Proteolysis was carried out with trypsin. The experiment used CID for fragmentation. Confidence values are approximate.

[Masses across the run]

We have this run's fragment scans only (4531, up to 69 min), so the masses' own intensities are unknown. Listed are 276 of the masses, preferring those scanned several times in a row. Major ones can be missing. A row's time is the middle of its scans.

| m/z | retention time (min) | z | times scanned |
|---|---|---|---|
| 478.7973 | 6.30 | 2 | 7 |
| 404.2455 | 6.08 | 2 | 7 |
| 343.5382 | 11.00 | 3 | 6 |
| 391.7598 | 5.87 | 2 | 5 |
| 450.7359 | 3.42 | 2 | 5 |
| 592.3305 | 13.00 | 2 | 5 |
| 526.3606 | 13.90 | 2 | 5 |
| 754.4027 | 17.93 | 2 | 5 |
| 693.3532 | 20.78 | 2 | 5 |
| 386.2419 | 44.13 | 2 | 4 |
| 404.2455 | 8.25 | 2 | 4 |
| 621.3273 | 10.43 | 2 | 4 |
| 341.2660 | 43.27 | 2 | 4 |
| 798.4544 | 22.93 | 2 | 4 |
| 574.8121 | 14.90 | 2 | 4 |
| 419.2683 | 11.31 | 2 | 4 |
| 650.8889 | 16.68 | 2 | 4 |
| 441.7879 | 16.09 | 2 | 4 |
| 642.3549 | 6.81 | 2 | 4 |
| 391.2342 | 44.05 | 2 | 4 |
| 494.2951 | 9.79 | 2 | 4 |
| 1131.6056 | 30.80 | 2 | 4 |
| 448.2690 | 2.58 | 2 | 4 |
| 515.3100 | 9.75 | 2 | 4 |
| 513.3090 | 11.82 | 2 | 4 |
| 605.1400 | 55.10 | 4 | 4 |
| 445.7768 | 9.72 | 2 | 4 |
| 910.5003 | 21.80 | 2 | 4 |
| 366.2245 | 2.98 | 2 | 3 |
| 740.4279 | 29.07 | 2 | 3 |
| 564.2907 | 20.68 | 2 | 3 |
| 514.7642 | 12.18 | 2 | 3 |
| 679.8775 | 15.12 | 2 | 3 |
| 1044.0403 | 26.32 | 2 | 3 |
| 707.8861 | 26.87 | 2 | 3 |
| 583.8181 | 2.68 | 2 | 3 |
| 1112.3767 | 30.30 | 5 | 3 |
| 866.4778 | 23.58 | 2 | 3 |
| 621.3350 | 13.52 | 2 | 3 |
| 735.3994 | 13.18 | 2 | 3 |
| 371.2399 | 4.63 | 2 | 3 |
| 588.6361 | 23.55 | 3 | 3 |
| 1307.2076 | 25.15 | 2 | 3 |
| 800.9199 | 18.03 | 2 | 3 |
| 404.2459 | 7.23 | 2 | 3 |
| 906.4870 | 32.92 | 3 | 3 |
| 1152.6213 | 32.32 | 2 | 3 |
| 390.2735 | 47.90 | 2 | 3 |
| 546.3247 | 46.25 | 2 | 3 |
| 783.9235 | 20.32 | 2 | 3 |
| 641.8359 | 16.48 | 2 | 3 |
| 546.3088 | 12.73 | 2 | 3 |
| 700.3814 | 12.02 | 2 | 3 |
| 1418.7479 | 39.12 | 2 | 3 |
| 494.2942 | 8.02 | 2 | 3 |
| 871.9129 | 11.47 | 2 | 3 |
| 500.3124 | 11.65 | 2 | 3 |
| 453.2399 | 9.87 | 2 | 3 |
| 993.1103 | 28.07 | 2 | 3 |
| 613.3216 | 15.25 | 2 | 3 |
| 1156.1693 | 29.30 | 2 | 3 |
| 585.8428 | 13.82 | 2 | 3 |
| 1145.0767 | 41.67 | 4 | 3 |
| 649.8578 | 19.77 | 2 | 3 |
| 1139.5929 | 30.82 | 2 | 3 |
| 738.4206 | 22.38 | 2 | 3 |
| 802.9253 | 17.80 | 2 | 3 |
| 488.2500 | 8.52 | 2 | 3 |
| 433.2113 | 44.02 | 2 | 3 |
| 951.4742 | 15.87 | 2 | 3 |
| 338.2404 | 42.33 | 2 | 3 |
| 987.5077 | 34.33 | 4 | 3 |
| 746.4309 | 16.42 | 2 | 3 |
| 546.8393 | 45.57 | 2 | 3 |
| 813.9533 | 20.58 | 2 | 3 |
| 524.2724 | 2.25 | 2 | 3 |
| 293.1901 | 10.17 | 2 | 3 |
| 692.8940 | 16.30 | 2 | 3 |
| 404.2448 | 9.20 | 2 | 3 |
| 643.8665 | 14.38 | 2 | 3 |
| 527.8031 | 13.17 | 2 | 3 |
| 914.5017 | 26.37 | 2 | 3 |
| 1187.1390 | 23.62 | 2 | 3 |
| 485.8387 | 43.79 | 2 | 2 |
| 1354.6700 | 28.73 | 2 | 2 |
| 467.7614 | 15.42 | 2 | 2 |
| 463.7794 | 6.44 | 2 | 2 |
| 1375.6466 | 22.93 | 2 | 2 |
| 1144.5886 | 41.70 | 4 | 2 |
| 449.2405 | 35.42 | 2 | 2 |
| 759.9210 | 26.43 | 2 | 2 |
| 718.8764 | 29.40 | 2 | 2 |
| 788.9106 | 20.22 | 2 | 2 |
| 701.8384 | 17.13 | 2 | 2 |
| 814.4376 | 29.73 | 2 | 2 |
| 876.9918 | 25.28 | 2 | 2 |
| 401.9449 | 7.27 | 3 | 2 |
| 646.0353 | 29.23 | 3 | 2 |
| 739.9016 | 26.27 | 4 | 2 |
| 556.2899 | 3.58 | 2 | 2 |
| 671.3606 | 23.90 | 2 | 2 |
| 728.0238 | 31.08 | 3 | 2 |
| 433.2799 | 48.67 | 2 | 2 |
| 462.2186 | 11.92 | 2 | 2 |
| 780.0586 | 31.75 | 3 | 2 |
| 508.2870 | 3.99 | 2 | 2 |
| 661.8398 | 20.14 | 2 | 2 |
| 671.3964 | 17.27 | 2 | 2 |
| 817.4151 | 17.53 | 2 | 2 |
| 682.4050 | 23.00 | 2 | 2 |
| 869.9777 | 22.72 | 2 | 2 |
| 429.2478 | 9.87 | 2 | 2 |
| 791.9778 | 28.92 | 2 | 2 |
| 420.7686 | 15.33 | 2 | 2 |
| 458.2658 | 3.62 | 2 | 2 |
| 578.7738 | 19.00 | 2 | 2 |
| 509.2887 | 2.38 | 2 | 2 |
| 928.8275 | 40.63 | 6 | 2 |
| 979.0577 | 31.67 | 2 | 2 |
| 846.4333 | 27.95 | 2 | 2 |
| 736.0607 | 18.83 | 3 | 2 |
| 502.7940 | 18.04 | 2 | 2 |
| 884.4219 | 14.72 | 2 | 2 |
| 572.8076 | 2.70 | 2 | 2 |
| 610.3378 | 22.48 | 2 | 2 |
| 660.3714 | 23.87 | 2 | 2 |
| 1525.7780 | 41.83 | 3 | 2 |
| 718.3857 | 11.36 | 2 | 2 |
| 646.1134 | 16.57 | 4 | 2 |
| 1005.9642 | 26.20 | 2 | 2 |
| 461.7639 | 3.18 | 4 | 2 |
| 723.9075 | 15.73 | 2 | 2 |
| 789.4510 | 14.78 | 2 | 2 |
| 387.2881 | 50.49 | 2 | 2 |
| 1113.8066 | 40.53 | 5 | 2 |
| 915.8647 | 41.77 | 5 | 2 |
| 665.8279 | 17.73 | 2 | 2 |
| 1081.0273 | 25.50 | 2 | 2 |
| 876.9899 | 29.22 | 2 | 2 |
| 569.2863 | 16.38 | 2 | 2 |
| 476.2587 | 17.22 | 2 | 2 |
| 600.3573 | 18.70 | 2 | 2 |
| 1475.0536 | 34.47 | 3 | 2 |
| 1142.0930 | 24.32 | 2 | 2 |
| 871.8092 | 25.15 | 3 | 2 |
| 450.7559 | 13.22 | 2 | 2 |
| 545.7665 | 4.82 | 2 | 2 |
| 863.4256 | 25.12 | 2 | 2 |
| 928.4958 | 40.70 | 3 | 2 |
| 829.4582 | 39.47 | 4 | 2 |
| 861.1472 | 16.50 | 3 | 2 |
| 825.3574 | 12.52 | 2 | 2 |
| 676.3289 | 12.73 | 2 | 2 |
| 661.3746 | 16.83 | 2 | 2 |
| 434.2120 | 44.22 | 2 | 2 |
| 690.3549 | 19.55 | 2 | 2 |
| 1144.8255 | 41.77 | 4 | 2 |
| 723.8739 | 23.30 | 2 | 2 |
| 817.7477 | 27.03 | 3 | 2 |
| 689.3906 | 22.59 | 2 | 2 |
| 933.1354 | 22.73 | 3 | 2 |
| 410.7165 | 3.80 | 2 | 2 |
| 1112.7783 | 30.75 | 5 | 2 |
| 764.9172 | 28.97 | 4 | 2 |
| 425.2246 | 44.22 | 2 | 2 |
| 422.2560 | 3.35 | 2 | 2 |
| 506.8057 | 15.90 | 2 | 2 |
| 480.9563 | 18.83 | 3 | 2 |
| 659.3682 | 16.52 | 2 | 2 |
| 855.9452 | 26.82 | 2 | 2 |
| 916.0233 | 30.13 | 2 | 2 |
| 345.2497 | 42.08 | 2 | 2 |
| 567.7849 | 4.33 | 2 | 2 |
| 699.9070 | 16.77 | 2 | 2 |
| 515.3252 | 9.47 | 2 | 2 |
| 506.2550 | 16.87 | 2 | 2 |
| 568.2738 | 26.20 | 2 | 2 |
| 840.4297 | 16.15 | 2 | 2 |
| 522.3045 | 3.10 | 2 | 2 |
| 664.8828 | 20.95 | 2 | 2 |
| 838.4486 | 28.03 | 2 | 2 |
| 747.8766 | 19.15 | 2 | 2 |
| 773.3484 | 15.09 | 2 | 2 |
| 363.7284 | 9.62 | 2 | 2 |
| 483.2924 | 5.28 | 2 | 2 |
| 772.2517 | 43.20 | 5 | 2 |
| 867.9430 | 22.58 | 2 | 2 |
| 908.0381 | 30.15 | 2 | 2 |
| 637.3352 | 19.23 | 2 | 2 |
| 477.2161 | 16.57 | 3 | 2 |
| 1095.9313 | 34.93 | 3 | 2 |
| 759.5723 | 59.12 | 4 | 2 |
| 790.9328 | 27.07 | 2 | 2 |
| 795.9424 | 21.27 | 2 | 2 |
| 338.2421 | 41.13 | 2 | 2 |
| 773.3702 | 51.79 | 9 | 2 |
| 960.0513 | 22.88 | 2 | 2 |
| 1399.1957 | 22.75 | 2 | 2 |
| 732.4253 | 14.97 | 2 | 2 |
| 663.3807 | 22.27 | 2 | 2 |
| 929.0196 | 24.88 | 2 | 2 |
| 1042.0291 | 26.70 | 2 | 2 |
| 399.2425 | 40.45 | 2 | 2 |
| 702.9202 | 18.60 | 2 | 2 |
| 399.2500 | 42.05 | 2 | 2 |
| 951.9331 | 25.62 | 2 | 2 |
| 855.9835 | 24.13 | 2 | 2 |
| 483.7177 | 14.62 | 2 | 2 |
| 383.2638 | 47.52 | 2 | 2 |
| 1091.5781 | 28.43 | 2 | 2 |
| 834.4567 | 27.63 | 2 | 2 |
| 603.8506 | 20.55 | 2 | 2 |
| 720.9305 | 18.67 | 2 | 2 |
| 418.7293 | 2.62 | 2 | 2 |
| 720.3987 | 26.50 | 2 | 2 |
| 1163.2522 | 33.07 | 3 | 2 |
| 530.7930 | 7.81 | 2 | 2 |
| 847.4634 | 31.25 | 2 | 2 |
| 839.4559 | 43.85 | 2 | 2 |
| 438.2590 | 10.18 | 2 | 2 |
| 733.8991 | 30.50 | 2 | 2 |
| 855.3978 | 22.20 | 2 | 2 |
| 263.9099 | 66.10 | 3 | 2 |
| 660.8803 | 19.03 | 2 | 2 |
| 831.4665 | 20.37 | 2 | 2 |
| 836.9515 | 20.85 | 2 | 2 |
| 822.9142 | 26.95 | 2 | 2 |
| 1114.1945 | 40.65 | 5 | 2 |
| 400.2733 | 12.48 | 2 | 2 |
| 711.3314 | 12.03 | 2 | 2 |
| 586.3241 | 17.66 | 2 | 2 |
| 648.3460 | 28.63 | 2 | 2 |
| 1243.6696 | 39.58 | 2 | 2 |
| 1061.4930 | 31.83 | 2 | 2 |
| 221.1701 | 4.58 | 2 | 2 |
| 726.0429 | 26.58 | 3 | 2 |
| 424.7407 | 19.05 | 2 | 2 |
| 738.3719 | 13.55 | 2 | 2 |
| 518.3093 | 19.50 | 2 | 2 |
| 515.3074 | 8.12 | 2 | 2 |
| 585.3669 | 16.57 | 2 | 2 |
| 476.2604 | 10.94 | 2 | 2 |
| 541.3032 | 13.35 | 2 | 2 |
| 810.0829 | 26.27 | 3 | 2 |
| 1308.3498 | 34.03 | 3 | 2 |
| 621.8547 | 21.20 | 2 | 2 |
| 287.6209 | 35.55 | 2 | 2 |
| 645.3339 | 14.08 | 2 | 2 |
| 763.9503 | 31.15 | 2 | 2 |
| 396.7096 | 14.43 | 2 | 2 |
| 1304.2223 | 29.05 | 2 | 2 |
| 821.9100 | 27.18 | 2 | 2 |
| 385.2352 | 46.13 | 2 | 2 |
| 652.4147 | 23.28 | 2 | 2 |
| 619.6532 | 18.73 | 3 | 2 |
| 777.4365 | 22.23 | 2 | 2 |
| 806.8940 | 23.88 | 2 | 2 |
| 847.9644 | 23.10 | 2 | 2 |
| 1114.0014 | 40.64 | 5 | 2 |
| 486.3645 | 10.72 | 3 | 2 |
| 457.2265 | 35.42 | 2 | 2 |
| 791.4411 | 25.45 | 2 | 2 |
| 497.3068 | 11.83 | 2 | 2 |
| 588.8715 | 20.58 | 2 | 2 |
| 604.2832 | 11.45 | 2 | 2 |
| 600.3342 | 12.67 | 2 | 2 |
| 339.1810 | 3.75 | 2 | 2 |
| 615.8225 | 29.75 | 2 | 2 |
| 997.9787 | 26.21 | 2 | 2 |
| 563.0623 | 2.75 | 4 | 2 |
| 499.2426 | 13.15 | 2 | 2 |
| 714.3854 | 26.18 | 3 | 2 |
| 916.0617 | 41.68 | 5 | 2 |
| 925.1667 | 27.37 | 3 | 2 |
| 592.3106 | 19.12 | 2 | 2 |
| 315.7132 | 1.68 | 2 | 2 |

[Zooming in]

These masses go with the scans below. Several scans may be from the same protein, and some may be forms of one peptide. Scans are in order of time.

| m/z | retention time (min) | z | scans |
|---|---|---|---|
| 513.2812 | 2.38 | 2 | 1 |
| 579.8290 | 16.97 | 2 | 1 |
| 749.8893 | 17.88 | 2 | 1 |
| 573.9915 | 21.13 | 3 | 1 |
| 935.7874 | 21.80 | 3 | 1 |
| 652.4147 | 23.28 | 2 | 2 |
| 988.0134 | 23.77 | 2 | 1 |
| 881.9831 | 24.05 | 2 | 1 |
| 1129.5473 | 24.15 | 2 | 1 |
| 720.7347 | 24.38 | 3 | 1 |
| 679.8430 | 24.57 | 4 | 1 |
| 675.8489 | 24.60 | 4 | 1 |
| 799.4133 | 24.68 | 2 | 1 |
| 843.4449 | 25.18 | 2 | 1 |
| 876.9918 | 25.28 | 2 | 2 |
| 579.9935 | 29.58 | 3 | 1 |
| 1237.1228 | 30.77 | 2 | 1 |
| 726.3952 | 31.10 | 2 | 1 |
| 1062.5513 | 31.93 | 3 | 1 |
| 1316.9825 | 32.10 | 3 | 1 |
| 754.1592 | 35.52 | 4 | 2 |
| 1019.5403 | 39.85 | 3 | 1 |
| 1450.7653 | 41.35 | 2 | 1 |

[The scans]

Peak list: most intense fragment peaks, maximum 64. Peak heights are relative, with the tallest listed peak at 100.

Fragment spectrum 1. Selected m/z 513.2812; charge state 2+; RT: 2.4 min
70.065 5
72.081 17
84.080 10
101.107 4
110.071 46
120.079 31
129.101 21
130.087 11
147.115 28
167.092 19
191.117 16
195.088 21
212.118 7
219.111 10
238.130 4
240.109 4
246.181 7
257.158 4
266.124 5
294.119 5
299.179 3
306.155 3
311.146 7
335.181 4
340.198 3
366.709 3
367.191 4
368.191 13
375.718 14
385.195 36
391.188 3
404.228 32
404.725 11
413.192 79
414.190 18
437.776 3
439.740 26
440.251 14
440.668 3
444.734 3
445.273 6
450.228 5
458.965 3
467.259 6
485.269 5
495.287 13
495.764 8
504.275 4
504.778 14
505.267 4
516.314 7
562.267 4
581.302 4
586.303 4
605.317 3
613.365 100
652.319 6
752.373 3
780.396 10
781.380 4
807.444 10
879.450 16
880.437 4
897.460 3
ID: FAGHPAAQVK
Assignment confidence: 99%
Fragment matches: 70.07 = imm(P); 72.08 = imm(V); 84.08 = imm(K-17); 101.11 = imm(K); 110.07 = imm(H); 120.08 = imm(F); 129.10 = y1-18; 130.09 = y1-17; 147.12 = y1; 167.09 = internal GH-28; 191.12 = a2; 195.09 = internal GH; 219.11 = b2; 246.18 = y2; 266.12 = internal AGH; 306.16 = internal HPA; 368.19 = internal PAAQ; 375.72 = y7^2; 385.20 = a4; 404.23 = y8^2; 413.19 = b4; 439.74 = y9^2; 445.27 = y4; 467.26 = internal PAAQV; 504.28 = precursor-18^2; 516.31 = y5; 613.37 = y6; 652.32 = b7; 807.44 = y8; 879.45 = b9

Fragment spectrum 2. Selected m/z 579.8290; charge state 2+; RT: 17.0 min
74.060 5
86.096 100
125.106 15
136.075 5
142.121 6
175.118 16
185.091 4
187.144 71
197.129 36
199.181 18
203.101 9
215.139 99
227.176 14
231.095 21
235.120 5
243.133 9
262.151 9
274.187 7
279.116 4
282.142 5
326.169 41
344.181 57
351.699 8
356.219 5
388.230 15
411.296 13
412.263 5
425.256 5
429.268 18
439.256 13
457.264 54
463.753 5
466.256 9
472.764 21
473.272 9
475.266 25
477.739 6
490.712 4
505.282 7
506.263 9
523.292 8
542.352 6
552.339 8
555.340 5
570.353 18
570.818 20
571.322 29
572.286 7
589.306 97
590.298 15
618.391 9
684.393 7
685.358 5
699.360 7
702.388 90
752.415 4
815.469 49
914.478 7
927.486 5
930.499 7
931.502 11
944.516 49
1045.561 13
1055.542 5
ID: LTELLNSNVR
Assignment confidence: 99%
Fragment matches: 74.06 = imm(T); 86.10 = imm(L/I); 175.12 = y1; 187.14 = a2; 197.13 = b2-18; 199.18 = internal LL-28; 203.10 = internal TE-28; 215.14 = b2; 227.18 = internal LL; 231.10 = internal TE; 243.13 = internal EL; 274.19 = y2; 326.17 = b3-18; 344.18 = b3; 351.70 = y6^2; 356.22 = internal ELL; 388.23 = y3; 429.27 = a4; 439.26 = b4-18; 457.26 = b4; 463.75 = y8-18^2; 472.76 = y8^2; 475.27 = y4; 523.29 = y9^2; 542.35 = a5; 552.34 = b5-18; 570.35 = b5; 570.82 = precursor-18^2; 571.32 = precursor-17^2; 572.29 = y5-17; 589.31 = y5; 684.39 = b6; 685.36 = y6-17; 702.39 = y6; 815.47 = y7; 927.49 = y8-17; 944.52 = y8; 1045.56 = y9

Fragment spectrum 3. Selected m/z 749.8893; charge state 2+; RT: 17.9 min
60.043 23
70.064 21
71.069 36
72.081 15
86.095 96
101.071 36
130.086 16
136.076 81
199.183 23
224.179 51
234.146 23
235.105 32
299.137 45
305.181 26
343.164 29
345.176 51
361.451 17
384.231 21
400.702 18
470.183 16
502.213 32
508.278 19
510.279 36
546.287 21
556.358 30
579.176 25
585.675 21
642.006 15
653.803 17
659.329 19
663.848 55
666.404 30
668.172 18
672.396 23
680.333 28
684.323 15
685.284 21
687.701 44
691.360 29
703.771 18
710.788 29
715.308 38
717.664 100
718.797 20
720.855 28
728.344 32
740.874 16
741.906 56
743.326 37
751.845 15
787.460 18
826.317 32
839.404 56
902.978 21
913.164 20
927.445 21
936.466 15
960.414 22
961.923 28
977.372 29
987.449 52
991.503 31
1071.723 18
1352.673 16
ID: RNIPFAEYPTYK
Assignment confidence: 90%
Fragment matches: 70.06 = imm(P); 86.10 = imm(L/I); 130.09 = y1-17; 136.08 = imm(Y); 384.23 = b3; 400.70 = y6^2; 508.28 = y4; 740.87 = precursor-18^2; 991.50 = b8; 1352.67 = b11

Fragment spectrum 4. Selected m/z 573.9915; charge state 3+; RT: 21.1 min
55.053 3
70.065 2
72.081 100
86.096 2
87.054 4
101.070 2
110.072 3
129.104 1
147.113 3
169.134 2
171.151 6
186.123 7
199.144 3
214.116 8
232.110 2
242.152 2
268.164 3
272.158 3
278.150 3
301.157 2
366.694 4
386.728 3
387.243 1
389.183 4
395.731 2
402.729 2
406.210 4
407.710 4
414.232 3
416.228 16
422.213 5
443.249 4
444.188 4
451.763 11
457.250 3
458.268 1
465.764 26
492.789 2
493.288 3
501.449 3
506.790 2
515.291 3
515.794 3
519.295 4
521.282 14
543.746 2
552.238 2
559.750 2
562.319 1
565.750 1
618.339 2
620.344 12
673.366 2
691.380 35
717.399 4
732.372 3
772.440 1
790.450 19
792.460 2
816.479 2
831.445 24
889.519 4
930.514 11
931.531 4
ID: VNAHVPVNVVATIQMK
Assignment confidence: 99%
Fragment matches: 70.07 = imm(P); 72.08 = imm(V); 86.10 = imm(L/I); 87.05 = imm(N); 101.07 = imm(Q); 110.07 = imm(H); 147.11 = y1; 171.15 = internal VV-28; 186.12 = a2; 199.14 = internal VV; 214.12 = b2; 272.16 = internal VAT; 278.15 = y2; 301.16 = b6-17^2; 386.73 = y7-18^2; 389.18 = y3-17; 395.73 = y7^2; 406.21 = y3; 407.71 = b8-17^2; 414.23 = internal ATIQ; 416.23 = b8^2; 422.21 = b4; 457.25 = b9-17^2; 465.76 = b9^2; 493.29 = y9-18^2; 506.79 = b10-17^2; 515.29 = b10^2; 515.79 = b10^2 iso1; 519.30 = y4; 521.28 = b5; 618.34 = b6; 620.34 = y5; 673.37 = y6-18; 691.38 = y6; 717.40 = b7; 772.44 = y7-18; 790.45 = y7; 831.45 = b8; 889.52 = y8; 930.51 = b9

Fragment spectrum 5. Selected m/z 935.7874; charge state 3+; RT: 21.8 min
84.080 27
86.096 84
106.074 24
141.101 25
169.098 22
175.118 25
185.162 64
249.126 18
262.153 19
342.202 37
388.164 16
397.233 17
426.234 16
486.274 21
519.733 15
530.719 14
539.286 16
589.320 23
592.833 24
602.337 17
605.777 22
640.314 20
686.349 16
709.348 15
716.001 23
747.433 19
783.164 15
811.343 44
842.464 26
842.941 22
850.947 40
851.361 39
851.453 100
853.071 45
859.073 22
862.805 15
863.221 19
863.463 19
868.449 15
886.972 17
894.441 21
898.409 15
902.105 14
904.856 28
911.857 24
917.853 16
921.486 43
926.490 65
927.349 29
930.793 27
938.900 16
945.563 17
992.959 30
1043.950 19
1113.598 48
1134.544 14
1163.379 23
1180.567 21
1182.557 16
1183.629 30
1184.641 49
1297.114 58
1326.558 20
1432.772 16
ID: no confident match

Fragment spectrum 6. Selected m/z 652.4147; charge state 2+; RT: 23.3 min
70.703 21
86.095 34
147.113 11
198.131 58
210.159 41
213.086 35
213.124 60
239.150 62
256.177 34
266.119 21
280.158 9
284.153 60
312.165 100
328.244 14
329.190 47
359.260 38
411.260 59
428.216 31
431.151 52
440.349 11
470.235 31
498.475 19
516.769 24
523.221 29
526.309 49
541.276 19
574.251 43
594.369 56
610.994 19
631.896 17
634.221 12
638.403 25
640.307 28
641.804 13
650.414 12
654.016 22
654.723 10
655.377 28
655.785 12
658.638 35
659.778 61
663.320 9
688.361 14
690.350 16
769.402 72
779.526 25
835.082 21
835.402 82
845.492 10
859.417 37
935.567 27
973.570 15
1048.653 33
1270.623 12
ID: VRLPLSLPVGPR
Assignment confidence: 80%
Competing matches: anything else, 20%
Fragment matches: 86.10 = imm(L/I); 239.15 = b2-17; 256.18 = b2; 312.17 = y3-17; 329.19 = y3; 411.26 = internal LPLS; 594.37 = y11-17^2; 638.40 = y6; 779.53 = b7; 935.57 = y9; 1048.65 = y10

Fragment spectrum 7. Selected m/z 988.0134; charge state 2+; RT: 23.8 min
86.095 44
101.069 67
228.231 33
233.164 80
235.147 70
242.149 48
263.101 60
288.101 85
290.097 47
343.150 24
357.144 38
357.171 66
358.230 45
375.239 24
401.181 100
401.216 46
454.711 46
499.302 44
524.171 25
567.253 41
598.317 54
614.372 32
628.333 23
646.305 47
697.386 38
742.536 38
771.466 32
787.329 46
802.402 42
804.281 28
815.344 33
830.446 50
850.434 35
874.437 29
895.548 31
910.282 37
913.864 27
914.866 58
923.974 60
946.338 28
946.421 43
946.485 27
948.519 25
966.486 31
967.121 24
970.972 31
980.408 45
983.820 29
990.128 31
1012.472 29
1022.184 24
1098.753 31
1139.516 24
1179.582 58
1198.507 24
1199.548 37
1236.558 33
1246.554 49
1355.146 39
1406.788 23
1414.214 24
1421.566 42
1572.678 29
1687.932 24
ID: (+27.99)-TGGLQLVVYADTDSVRPR
Assignment confidence: 35%
Competing matches: anything else, 65%
Fragment matches: 86.10 = imm(L/I); 101.07 = imm(Q); 598.32 = b6; 614.37 = y5; 697.39 = b7; 830.45 = y7; 1179.58 = y10

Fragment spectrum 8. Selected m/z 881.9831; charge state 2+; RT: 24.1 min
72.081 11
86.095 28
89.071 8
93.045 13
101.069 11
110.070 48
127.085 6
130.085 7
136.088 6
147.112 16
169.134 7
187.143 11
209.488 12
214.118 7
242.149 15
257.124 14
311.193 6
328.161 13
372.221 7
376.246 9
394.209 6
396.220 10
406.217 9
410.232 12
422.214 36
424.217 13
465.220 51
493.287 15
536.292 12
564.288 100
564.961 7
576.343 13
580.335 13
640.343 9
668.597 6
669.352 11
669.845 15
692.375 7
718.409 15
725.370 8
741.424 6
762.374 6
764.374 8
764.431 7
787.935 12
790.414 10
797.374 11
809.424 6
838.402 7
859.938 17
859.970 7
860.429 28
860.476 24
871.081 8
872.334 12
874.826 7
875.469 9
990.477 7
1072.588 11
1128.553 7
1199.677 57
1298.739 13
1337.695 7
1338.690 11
ID: (+43.01)-VNAHVPVNVVATIQMK
Assignment confidence: 40%
Competing matches: anything else, 60%
Fragment matches: 72.08 = imm(V); 86.10 = imm(L/I); 101.07 = imm(Q); 110.07 = imm(H); 130.09 = y1-17; 147.11 = y1; 214.12 = internal VN; 242.15 = internal IQ; 257.12 = b2; 328.16 = b3; 406.22 = y3; 422.21 = internal NAHV; 465.22 = b4; 536.29 = a5; 564.29 = b5; 718.41 = y13^2; 1072.59 = b10; 1199.68 = y11; 1298.74 = y12

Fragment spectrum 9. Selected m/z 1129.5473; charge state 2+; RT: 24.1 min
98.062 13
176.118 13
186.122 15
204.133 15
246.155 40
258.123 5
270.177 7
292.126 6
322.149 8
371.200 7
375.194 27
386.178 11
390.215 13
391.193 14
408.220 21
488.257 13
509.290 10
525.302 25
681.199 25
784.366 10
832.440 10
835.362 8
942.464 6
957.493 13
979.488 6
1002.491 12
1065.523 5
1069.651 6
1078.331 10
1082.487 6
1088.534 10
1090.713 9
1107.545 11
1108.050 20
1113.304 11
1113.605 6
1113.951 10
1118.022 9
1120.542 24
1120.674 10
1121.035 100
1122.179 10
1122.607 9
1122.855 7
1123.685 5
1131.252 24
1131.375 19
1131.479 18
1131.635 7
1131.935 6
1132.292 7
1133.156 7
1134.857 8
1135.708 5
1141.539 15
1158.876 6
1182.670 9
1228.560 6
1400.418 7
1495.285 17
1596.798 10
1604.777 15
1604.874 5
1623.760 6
ID: unidentified

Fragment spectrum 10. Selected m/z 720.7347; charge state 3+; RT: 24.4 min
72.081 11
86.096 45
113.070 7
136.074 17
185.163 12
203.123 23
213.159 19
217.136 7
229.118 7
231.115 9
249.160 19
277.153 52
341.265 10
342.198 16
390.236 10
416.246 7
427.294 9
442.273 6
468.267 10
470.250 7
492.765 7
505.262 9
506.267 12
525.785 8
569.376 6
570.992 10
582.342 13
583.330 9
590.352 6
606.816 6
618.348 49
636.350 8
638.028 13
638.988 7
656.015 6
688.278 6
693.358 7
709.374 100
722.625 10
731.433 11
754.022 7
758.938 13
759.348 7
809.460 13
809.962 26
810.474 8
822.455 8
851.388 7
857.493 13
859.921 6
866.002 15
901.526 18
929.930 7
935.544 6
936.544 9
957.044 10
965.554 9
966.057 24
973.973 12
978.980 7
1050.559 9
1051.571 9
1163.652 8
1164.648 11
ID: MVQAITLEIFLNHKIHPR
Assignment confidence: 90%
Fragment matches: 72.08 = imm(V); 86.10 = imm(L/I); 203.12 = a2; 231.12 = b2; 758.94 = y12^2; 809.46 = y13^2; 857.49 = y14-17^2; 866.00 = y14^2; 957.04 = y16-17^2; 965.55 = y16^2
Further peaks fit a co-eluting peptide: YLLDLLPAAASHR, 2+, precursor 720.40. Ions: 277.15 = b2; 390.24 = b3; 505.26 = b4; 618.35 = b5; 709.37 = y7; 731.43 = b6; 822.46 = y8; 935.54 = y9; 1050.56 = y10; 1163.65 = y11

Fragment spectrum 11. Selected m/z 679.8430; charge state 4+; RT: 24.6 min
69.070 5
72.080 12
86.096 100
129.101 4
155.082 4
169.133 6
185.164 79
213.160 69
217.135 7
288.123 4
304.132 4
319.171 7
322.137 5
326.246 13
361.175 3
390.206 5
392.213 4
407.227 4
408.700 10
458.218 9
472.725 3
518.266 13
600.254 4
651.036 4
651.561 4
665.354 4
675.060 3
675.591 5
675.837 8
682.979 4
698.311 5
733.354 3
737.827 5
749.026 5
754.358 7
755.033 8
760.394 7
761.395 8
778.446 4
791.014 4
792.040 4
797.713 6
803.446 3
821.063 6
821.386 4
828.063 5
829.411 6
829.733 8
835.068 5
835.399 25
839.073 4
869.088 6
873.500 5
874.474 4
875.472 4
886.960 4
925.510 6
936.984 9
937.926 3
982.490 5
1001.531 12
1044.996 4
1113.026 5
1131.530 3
ID: IVLM(+15.99)PVHTDADIDKIQLEIQAGSR with a calcium ion in place of two protons (+37.947 Da) (unlocalised)
Assignment confidence: 35%
Competing matches: anything else, 65%
Fragment matches: 72.08 = imm(V); 86.10 = imm(L/I); 185.16 = a2; 213.16 = b2; 319.17 = y3; 326.25 = b3; 390.21 = y4; 518.27 = y5; 675.59 = precursor-17^4; 675.84 = precursor-17^4 iso1; 737.83 = b13^2; 760.39 = y7; 797.71 = y21^3; 835.40 = y22^3; 1001.53 = y9; 1131.53 = b10

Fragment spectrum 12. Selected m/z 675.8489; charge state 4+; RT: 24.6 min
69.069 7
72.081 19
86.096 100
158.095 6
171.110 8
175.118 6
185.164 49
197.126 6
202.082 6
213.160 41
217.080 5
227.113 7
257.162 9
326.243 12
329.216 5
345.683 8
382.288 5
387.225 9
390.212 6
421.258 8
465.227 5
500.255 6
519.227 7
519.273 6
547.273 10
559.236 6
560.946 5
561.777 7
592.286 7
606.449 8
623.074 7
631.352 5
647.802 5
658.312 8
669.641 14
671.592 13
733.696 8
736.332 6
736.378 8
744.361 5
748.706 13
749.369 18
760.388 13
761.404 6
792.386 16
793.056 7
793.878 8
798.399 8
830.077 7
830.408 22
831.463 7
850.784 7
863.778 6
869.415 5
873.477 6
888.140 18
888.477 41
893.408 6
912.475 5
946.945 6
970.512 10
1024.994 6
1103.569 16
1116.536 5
ID: unknown

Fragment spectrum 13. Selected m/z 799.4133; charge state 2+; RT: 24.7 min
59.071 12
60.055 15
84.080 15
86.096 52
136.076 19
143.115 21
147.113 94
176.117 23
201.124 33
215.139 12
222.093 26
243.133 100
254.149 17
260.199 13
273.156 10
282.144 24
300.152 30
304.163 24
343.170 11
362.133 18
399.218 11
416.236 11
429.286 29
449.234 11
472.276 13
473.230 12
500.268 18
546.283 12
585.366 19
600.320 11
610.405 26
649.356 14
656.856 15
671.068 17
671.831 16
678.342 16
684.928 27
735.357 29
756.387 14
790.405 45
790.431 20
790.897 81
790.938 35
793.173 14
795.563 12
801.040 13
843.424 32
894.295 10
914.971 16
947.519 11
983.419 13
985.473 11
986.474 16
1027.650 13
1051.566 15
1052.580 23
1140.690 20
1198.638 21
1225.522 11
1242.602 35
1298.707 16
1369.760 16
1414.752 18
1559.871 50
ID: LEISGLPENAYLLK plus a calcium ion in place of two protons (+37.947 Da), site not determined
Assignment confidence: 90%
Fragment matches: 84.08 = imm(K-17); 86.10 = imm(L/I); 136.08 = imm(Y); 147.11 = y1; 215.14 = a2; 243.13 = b2; 260.20 = y2; 472.28 = a5; 500.27 = b5; 678.34 = y12^2; 790.41 = precursor-18^2; 790.90 = precursor-17^2; 985.47 = y8; 1225.52 = b11; 1242.60 = y11

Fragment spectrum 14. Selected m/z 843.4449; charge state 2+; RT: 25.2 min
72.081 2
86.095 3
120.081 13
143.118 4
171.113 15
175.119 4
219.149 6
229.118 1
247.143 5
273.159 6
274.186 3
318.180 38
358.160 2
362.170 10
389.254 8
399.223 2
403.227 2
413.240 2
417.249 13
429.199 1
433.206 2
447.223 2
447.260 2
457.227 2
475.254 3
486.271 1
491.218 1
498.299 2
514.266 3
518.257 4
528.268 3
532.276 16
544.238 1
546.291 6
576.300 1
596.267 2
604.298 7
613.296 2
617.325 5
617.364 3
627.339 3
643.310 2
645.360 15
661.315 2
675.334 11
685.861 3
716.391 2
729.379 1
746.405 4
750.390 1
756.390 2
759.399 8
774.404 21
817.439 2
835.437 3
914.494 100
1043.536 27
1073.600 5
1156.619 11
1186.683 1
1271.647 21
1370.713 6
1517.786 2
ID: AIMVDLEPTVVDEVR
Assignment confidence: 99%
Fragment matches: 72.08 = imm(V); 86.10 = imm(L/I); 175.12 = y1; 229.12 = internal DL; 274.19 = y2; 358.16 = internal DLE; 403.23 = y3; 457.23 = internal VDLE; 518.26 = y4; 617.33 = y5; 685.86 = y12^2; 716.39 = y6; 817.44 = y7; 914.49 = y8; 1043.54 = y9; 1156.62 = y10; 1271.65 = y11; 1370.71 = y12

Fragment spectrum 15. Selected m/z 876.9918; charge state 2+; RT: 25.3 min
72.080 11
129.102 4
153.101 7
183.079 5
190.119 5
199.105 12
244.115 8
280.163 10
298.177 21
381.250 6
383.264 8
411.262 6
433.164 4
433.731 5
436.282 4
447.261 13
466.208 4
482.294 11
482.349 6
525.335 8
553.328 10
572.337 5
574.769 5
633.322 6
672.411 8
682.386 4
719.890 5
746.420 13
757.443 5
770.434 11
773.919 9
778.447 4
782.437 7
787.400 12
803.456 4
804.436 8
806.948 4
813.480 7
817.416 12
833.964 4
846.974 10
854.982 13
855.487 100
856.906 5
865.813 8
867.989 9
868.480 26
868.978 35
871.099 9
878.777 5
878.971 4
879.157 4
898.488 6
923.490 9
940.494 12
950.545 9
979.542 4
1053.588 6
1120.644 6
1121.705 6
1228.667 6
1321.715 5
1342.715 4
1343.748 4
ID: MLWRILHGNTLSRR
Assignment confidence: 90%
Fragment matches: 682.39 = b5-18; 746.42 = y6; 803.46 = y7; 813.48 = b6; 867.99 = precursor-18^2; 868.48 = precursor-17^2; 868.98 = precursor-17^2 iso1; 923.49 = y8-17; 940.49 = y8; 950.55 = b7; 1053.59 = y9

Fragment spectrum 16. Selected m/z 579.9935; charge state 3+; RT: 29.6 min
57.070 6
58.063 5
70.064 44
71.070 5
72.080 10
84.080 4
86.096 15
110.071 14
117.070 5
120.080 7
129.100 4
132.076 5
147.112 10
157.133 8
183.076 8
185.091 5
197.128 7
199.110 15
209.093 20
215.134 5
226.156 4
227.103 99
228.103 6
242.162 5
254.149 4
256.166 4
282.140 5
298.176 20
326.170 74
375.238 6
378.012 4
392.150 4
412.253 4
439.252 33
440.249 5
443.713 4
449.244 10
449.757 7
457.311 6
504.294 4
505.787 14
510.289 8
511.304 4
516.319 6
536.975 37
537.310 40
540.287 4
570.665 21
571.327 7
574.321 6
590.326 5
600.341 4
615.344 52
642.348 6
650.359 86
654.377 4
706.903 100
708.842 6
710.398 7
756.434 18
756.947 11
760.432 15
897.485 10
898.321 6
ID: (+27.99)-TPVLAAFLHGISNNKK
Assignment confidence: 90%
Fragment matches: 70.06 = imm(P); 72.08 = imm(V); 84.08 = imm(K-17); 86.10 = imm(L/I); 110.07 = imm(H); 120.08 = imm(F); 147.11 = y1; 197.13 = internal PV; 199.11 = a2; 209.09 = b2-18; 227.10 = b2; 256.17 = internal LAA; 298.18 = a3; 326.17 = b3; 439.25 = b4; 440.25 = y8-18^2; 449.24 = y8^2; 505.79 = y9^2; 510.29 = b5; 536.98 = y15^3; 537.31 = y15^3 iso1; 574.32 = precursor-17^3; 590.33 = y5; 650.36 = y12^2; 706.90 = y13^2; 756.43 = y14^2; 760.43 = y7; 897.49 = y8

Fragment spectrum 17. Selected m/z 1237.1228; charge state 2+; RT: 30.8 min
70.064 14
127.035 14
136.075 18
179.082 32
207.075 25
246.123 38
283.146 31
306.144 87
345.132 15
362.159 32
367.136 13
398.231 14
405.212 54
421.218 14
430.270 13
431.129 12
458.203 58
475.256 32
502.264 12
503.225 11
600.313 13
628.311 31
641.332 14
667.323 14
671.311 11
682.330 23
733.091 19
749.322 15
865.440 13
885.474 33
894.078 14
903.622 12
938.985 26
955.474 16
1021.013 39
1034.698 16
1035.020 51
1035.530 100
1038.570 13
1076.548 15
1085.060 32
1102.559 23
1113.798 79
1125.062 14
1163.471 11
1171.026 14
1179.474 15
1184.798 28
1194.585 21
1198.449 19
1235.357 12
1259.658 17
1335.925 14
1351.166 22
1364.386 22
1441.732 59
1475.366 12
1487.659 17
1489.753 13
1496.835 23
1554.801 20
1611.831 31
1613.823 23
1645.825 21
ID: (+43.01)-YVVPSC(+57.02)LGLPLEYGSYTTALAR
Assignment confidence: 40%
Competing matches: anything else, 60%
Fragment matches: 70.06 = imm(P); 136.08 = imm(Y); 179.08 = a1; 207.08 = b1; 306.14 = b2; 405.21 = b3; 430.27 = y4; 458.20 = internal PSC(+57.02)L; 502.26 = b4; 628.31 = internal PSC(+57.02)LGL; 749.32 = b6; 865.44 = y8-17; 1035.02 = y19^2; 1035.53 = y19^2 iso1; 1102.56 = y10; 1441.73 = y13; 1554.80 = y14; 1611.83 = y15

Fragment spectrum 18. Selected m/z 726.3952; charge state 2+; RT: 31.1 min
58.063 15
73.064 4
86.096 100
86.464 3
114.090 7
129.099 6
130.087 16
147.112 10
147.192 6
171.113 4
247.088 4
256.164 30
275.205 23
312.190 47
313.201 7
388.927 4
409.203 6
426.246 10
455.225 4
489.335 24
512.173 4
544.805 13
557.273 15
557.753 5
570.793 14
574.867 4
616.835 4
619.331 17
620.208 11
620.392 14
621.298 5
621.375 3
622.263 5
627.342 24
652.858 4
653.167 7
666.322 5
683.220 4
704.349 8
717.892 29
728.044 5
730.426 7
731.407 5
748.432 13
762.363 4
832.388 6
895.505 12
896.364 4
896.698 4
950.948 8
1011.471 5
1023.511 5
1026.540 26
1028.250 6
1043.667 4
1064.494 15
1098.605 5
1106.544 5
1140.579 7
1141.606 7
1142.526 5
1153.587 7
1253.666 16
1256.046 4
ID: (+27.99)-GILNMFQMTIKK
Assignment confidence: 90%
Fragment matches: 86.10 = imm(L/I); 130.09 = y1-17; 147.11 = y1; 171.11 = a2; 275.21 = y2; 312.19 = b3; 409.20 = b4-17; 489.34 = y4; 557.27 = b5; 570.79 = y9^2; 627.34 = y10^2; 704.35 = b6; 730.43 = y6-18; 731.41 = y6-17; 748.43 = y6; 832.39 = b7; 895.51 = y7; 1026.54 = y8; 1064.49 = b9; 1140.58 = y9; 1253.67 = y10

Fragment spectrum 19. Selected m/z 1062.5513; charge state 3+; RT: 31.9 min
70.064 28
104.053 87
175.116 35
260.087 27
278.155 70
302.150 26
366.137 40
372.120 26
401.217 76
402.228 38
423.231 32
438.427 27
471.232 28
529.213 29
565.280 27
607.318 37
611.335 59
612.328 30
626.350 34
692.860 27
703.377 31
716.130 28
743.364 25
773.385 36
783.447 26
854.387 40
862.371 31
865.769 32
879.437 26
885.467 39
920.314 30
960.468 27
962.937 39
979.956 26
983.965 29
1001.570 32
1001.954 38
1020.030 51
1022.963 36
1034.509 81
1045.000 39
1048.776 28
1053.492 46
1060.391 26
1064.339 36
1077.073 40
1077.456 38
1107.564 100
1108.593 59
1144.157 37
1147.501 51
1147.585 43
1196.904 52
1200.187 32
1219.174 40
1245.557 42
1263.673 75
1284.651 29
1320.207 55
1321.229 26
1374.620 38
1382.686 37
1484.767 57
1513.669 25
ID: SMQAELIAKPSVAVEFVTHLGINMPEFAR
Assignment confidence: 90%
Fragment matches: 70.06 = imm(P); 104.05 = imm(M); 175.12 = y1; 529.21 = b5-18; 773.39 = b7; 960.47 = y8-17; 1020.03 = b19^2; 1034.51 = y9; 1107.56 = y20^2; 1147.59 = y10; 1263.67 = y23^2; 1284.65 = y11; 1320.21 = y24^2; 1484.77 = y13

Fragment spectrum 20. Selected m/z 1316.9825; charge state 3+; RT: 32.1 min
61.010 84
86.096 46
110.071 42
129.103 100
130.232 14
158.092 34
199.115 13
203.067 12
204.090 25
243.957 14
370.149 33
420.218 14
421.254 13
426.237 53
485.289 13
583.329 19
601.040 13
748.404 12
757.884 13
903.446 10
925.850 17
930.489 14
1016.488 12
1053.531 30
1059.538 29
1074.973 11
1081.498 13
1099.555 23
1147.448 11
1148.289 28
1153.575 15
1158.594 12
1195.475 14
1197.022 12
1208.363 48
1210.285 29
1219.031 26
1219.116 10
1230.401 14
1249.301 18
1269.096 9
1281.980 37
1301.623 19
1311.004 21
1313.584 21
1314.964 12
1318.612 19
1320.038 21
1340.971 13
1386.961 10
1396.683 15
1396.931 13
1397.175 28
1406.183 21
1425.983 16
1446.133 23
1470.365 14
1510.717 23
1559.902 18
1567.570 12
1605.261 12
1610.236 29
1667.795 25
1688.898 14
ID: SDLKPSLYVHTVATMGVNTEYFQ(+0.98)HAVEIQGEVQTR
Assignment confidence: 40%
Competing matches: SDLKPSLYVHTVATMGVNTEYFQHAVEIQGEVQTR with an M+1 precursor, 10%; anything else, 50%
Fragment matches under the best match: 86.10 = imm(L/I); 110.07 = imm(H); 158.09 = y1-17; 203.07 = b2; 426.24 = b4-18; 485.29 = y4-18; 748.40 = b14-17^2; 903.45 = y15^2; 930.49 = y8; 1059.54 = y9; 1153.58 = y20^2; 1158.59 = y10; 1311.00 = precursor-18^3; 1396.68 = y25-17^2; 1397.18 = y25-17^2 iso1

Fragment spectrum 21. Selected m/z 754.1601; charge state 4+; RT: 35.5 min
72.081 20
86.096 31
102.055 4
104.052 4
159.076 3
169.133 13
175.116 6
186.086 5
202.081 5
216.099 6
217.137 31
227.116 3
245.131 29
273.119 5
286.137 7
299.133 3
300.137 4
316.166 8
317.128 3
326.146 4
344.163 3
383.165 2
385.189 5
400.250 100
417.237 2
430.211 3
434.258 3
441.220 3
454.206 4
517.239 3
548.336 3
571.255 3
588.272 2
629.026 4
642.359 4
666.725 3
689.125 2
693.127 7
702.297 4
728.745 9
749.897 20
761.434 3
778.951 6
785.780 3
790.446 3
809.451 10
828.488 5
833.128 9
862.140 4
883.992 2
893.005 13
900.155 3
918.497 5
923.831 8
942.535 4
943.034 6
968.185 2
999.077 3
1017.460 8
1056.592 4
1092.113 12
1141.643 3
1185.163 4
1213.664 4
ID: LMANSAGSVADLVEVGIRVEGLADVIMKR
Assignment confidence: 99%
Fragment matches: 72.08 = imm(V); 86.10 = imm(L/I); 102.06 = imm(E); 104.05 = imm(M); 159.08 = internal SA; 175.12 = y1; 186.09 = internal AN; 202.08 = internal NS; 216.10 = internal SAG; 217.14 = a2; 245.13 = b2; 273.12 = internal ANS; 286.14 = internal VAD; 316.17 = b3; 317.13 = internal MAN; 430.21 = b4; 434.26 = y3; 517.24 = b5; 571.26 = b6-17; 588.27 = b6; 693.13 = y27^4; 749.90 = precursor-17^4; 761.43 = y6; 778.95 = y14^2; 790.45 = y22^3; 809.45 = y23^3; 828.49 = y15^2; 833.13 = y24^3; 862.14 = y25^3; 883.99 = y16-18^2; 893.01 = y16^2; 900.16 = y26^3; 923.83 = y27^3; 942.54 = y17^2; 943.03 = y17^2 iso1; 999.08 = y18^2; 1017.46 = b11; 1056.59 = y19^2; 1092.11 = y20^2; 1141.64 = y21^2; 1185.16 = y22^2; 1213.66 = y23^2

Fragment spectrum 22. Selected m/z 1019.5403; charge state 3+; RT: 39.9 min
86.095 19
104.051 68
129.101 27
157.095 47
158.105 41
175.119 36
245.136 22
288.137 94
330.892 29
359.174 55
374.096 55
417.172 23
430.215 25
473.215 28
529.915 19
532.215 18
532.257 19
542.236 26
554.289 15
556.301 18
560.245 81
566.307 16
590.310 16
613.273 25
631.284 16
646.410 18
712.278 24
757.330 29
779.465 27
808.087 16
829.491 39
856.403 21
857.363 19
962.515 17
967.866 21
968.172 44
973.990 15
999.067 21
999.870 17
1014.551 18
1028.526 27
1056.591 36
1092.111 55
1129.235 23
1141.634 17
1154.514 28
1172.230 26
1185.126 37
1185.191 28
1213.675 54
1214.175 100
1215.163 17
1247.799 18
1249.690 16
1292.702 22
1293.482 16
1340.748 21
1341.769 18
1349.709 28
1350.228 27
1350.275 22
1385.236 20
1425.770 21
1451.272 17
ID: (+43.01)-LMANSAGSVADLVEVGIRVEGLADVIMKR
Assignment confidence: 40%
Competing matches: anything else, 60%
Fragment matches: 86.10 = imm(L/I); 104.05 = imm(M); 129.10 = a1; 157.10 = b1; 175.12 = y1; 288.14 = b2; 359.17 = b3; 473.22 = b4; 542.24 = b5-18; 560.25 = b5; 566.31 = y10^2; 613.27 = b6-18; 631.28 = b6; 646.41 = y5; 757.33 = b8-18; 856.40 = b9-18; 857.36 = b9-17; 999.07 = y18^2; 1056.59 = y19^2; 1092.11 = y20^2; 1141.63 = y21^2; 1213.68 = y23^2; 1214.18 = y23^2 iso1; 1292.70 = y25^2; 1340.75 = y26-18^2; 1349.71 = y26^2; 1385.24 = y27^2

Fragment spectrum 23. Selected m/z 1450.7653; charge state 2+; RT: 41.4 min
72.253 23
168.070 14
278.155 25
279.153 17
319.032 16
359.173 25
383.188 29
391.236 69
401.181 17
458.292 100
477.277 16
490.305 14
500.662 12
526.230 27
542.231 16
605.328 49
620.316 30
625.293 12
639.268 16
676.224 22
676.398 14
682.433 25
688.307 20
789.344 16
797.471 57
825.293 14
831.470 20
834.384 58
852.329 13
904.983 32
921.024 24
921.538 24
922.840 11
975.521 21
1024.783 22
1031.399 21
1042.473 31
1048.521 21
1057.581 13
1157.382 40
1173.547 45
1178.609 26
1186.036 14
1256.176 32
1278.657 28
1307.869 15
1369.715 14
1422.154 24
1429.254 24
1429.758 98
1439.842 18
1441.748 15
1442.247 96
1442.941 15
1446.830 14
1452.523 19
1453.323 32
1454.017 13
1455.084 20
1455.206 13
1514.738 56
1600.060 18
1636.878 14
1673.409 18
ID: (+43.01)-LMANSAGSVADLVEVGIRVEGLADVIMK
Assignment confidence: 35%
Competing matches: anything else, 65%
Fragment matches: 278.16 = y2; 359.17 = b3; 391.24 = y3; 490.31 = y4; 542.23 = b5-18; 605.33 = y5; 688.31 = b7; 904.98 = b18-18^2; 921.02 = y17^2; 975.52 = y9; 1042.47 = b11-18; 1057.58 = y10-17; 1173.55 = b12; 1441.75 = precursor-18^2; 1442.25 = precursor-17^2

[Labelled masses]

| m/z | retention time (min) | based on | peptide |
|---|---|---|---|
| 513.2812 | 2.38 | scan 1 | FAGHPAAQVK |
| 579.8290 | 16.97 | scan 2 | LTELLNSNVR |
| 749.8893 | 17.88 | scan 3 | RNIPFAEYPTYK |
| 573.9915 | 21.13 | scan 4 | VNAHVPVNVVATIQMK |
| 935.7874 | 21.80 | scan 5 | unknown |
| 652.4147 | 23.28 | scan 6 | VRLPLSLPVGPR (uncertain) |
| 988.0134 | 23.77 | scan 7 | (+27.99)-TGGLQLVVYADTDSVRPR (only a guess) |
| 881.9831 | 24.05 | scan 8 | (+43.01)-VNAHVPVNVVATIQMK (only a guess) |
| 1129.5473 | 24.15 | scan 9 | unknown |
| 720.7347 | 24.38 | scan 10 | MVQAITLEIFLNHKIHPR |
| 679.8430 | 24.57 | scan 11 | IVLM(+15.99)PVHTDADIDKIQLEIQAGSR with a calcium ion in place of two protons (+37.947 Da) (unlocalised) (only a guess) |
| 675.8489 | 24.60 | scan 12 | unknown |
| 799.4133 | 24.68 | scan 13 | LEISGLPENAYLLK with a calcium ion in place of two protons (+37.947 Da); the site is not settled |
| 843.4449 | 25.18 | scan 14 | AIMVDLEPTVVDEVR |
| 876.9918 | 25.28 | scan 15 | MLWRILHGNTLSRR |
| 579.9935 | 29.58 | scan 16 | (+27.99)-TPVLAAFLHGISNNKK |
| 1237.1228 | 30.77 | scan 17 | (+43.01)-YVVPSC(+57.02)LGLPLEYGSYTTALAR (only a guess) |
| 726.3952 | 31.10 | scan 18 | (+27.99)-GILNMFQMTIKK |
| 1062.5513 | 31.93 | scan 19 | SMQAELIAKPSVAVEFVTHLGINMPEFAR |
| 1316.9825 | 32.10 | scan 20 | SDLKPSLYVHTVATMGVNTEYFQ(+0.98)HAVEIQGEVQTR (only a guess) |
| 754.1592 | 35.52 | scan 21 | LMANSAGSVADLVEVGIRVEGLADVIMKR |
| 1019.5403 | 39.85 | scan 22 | (+43.01)-LMANSAGSVADLVEVGIRVEGLADVIMKR (only a guess) |
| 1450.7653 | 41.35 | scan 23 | (+43.01)-LMANSAGSVADLVEVGIRVEGLADVIMK (only a guess) |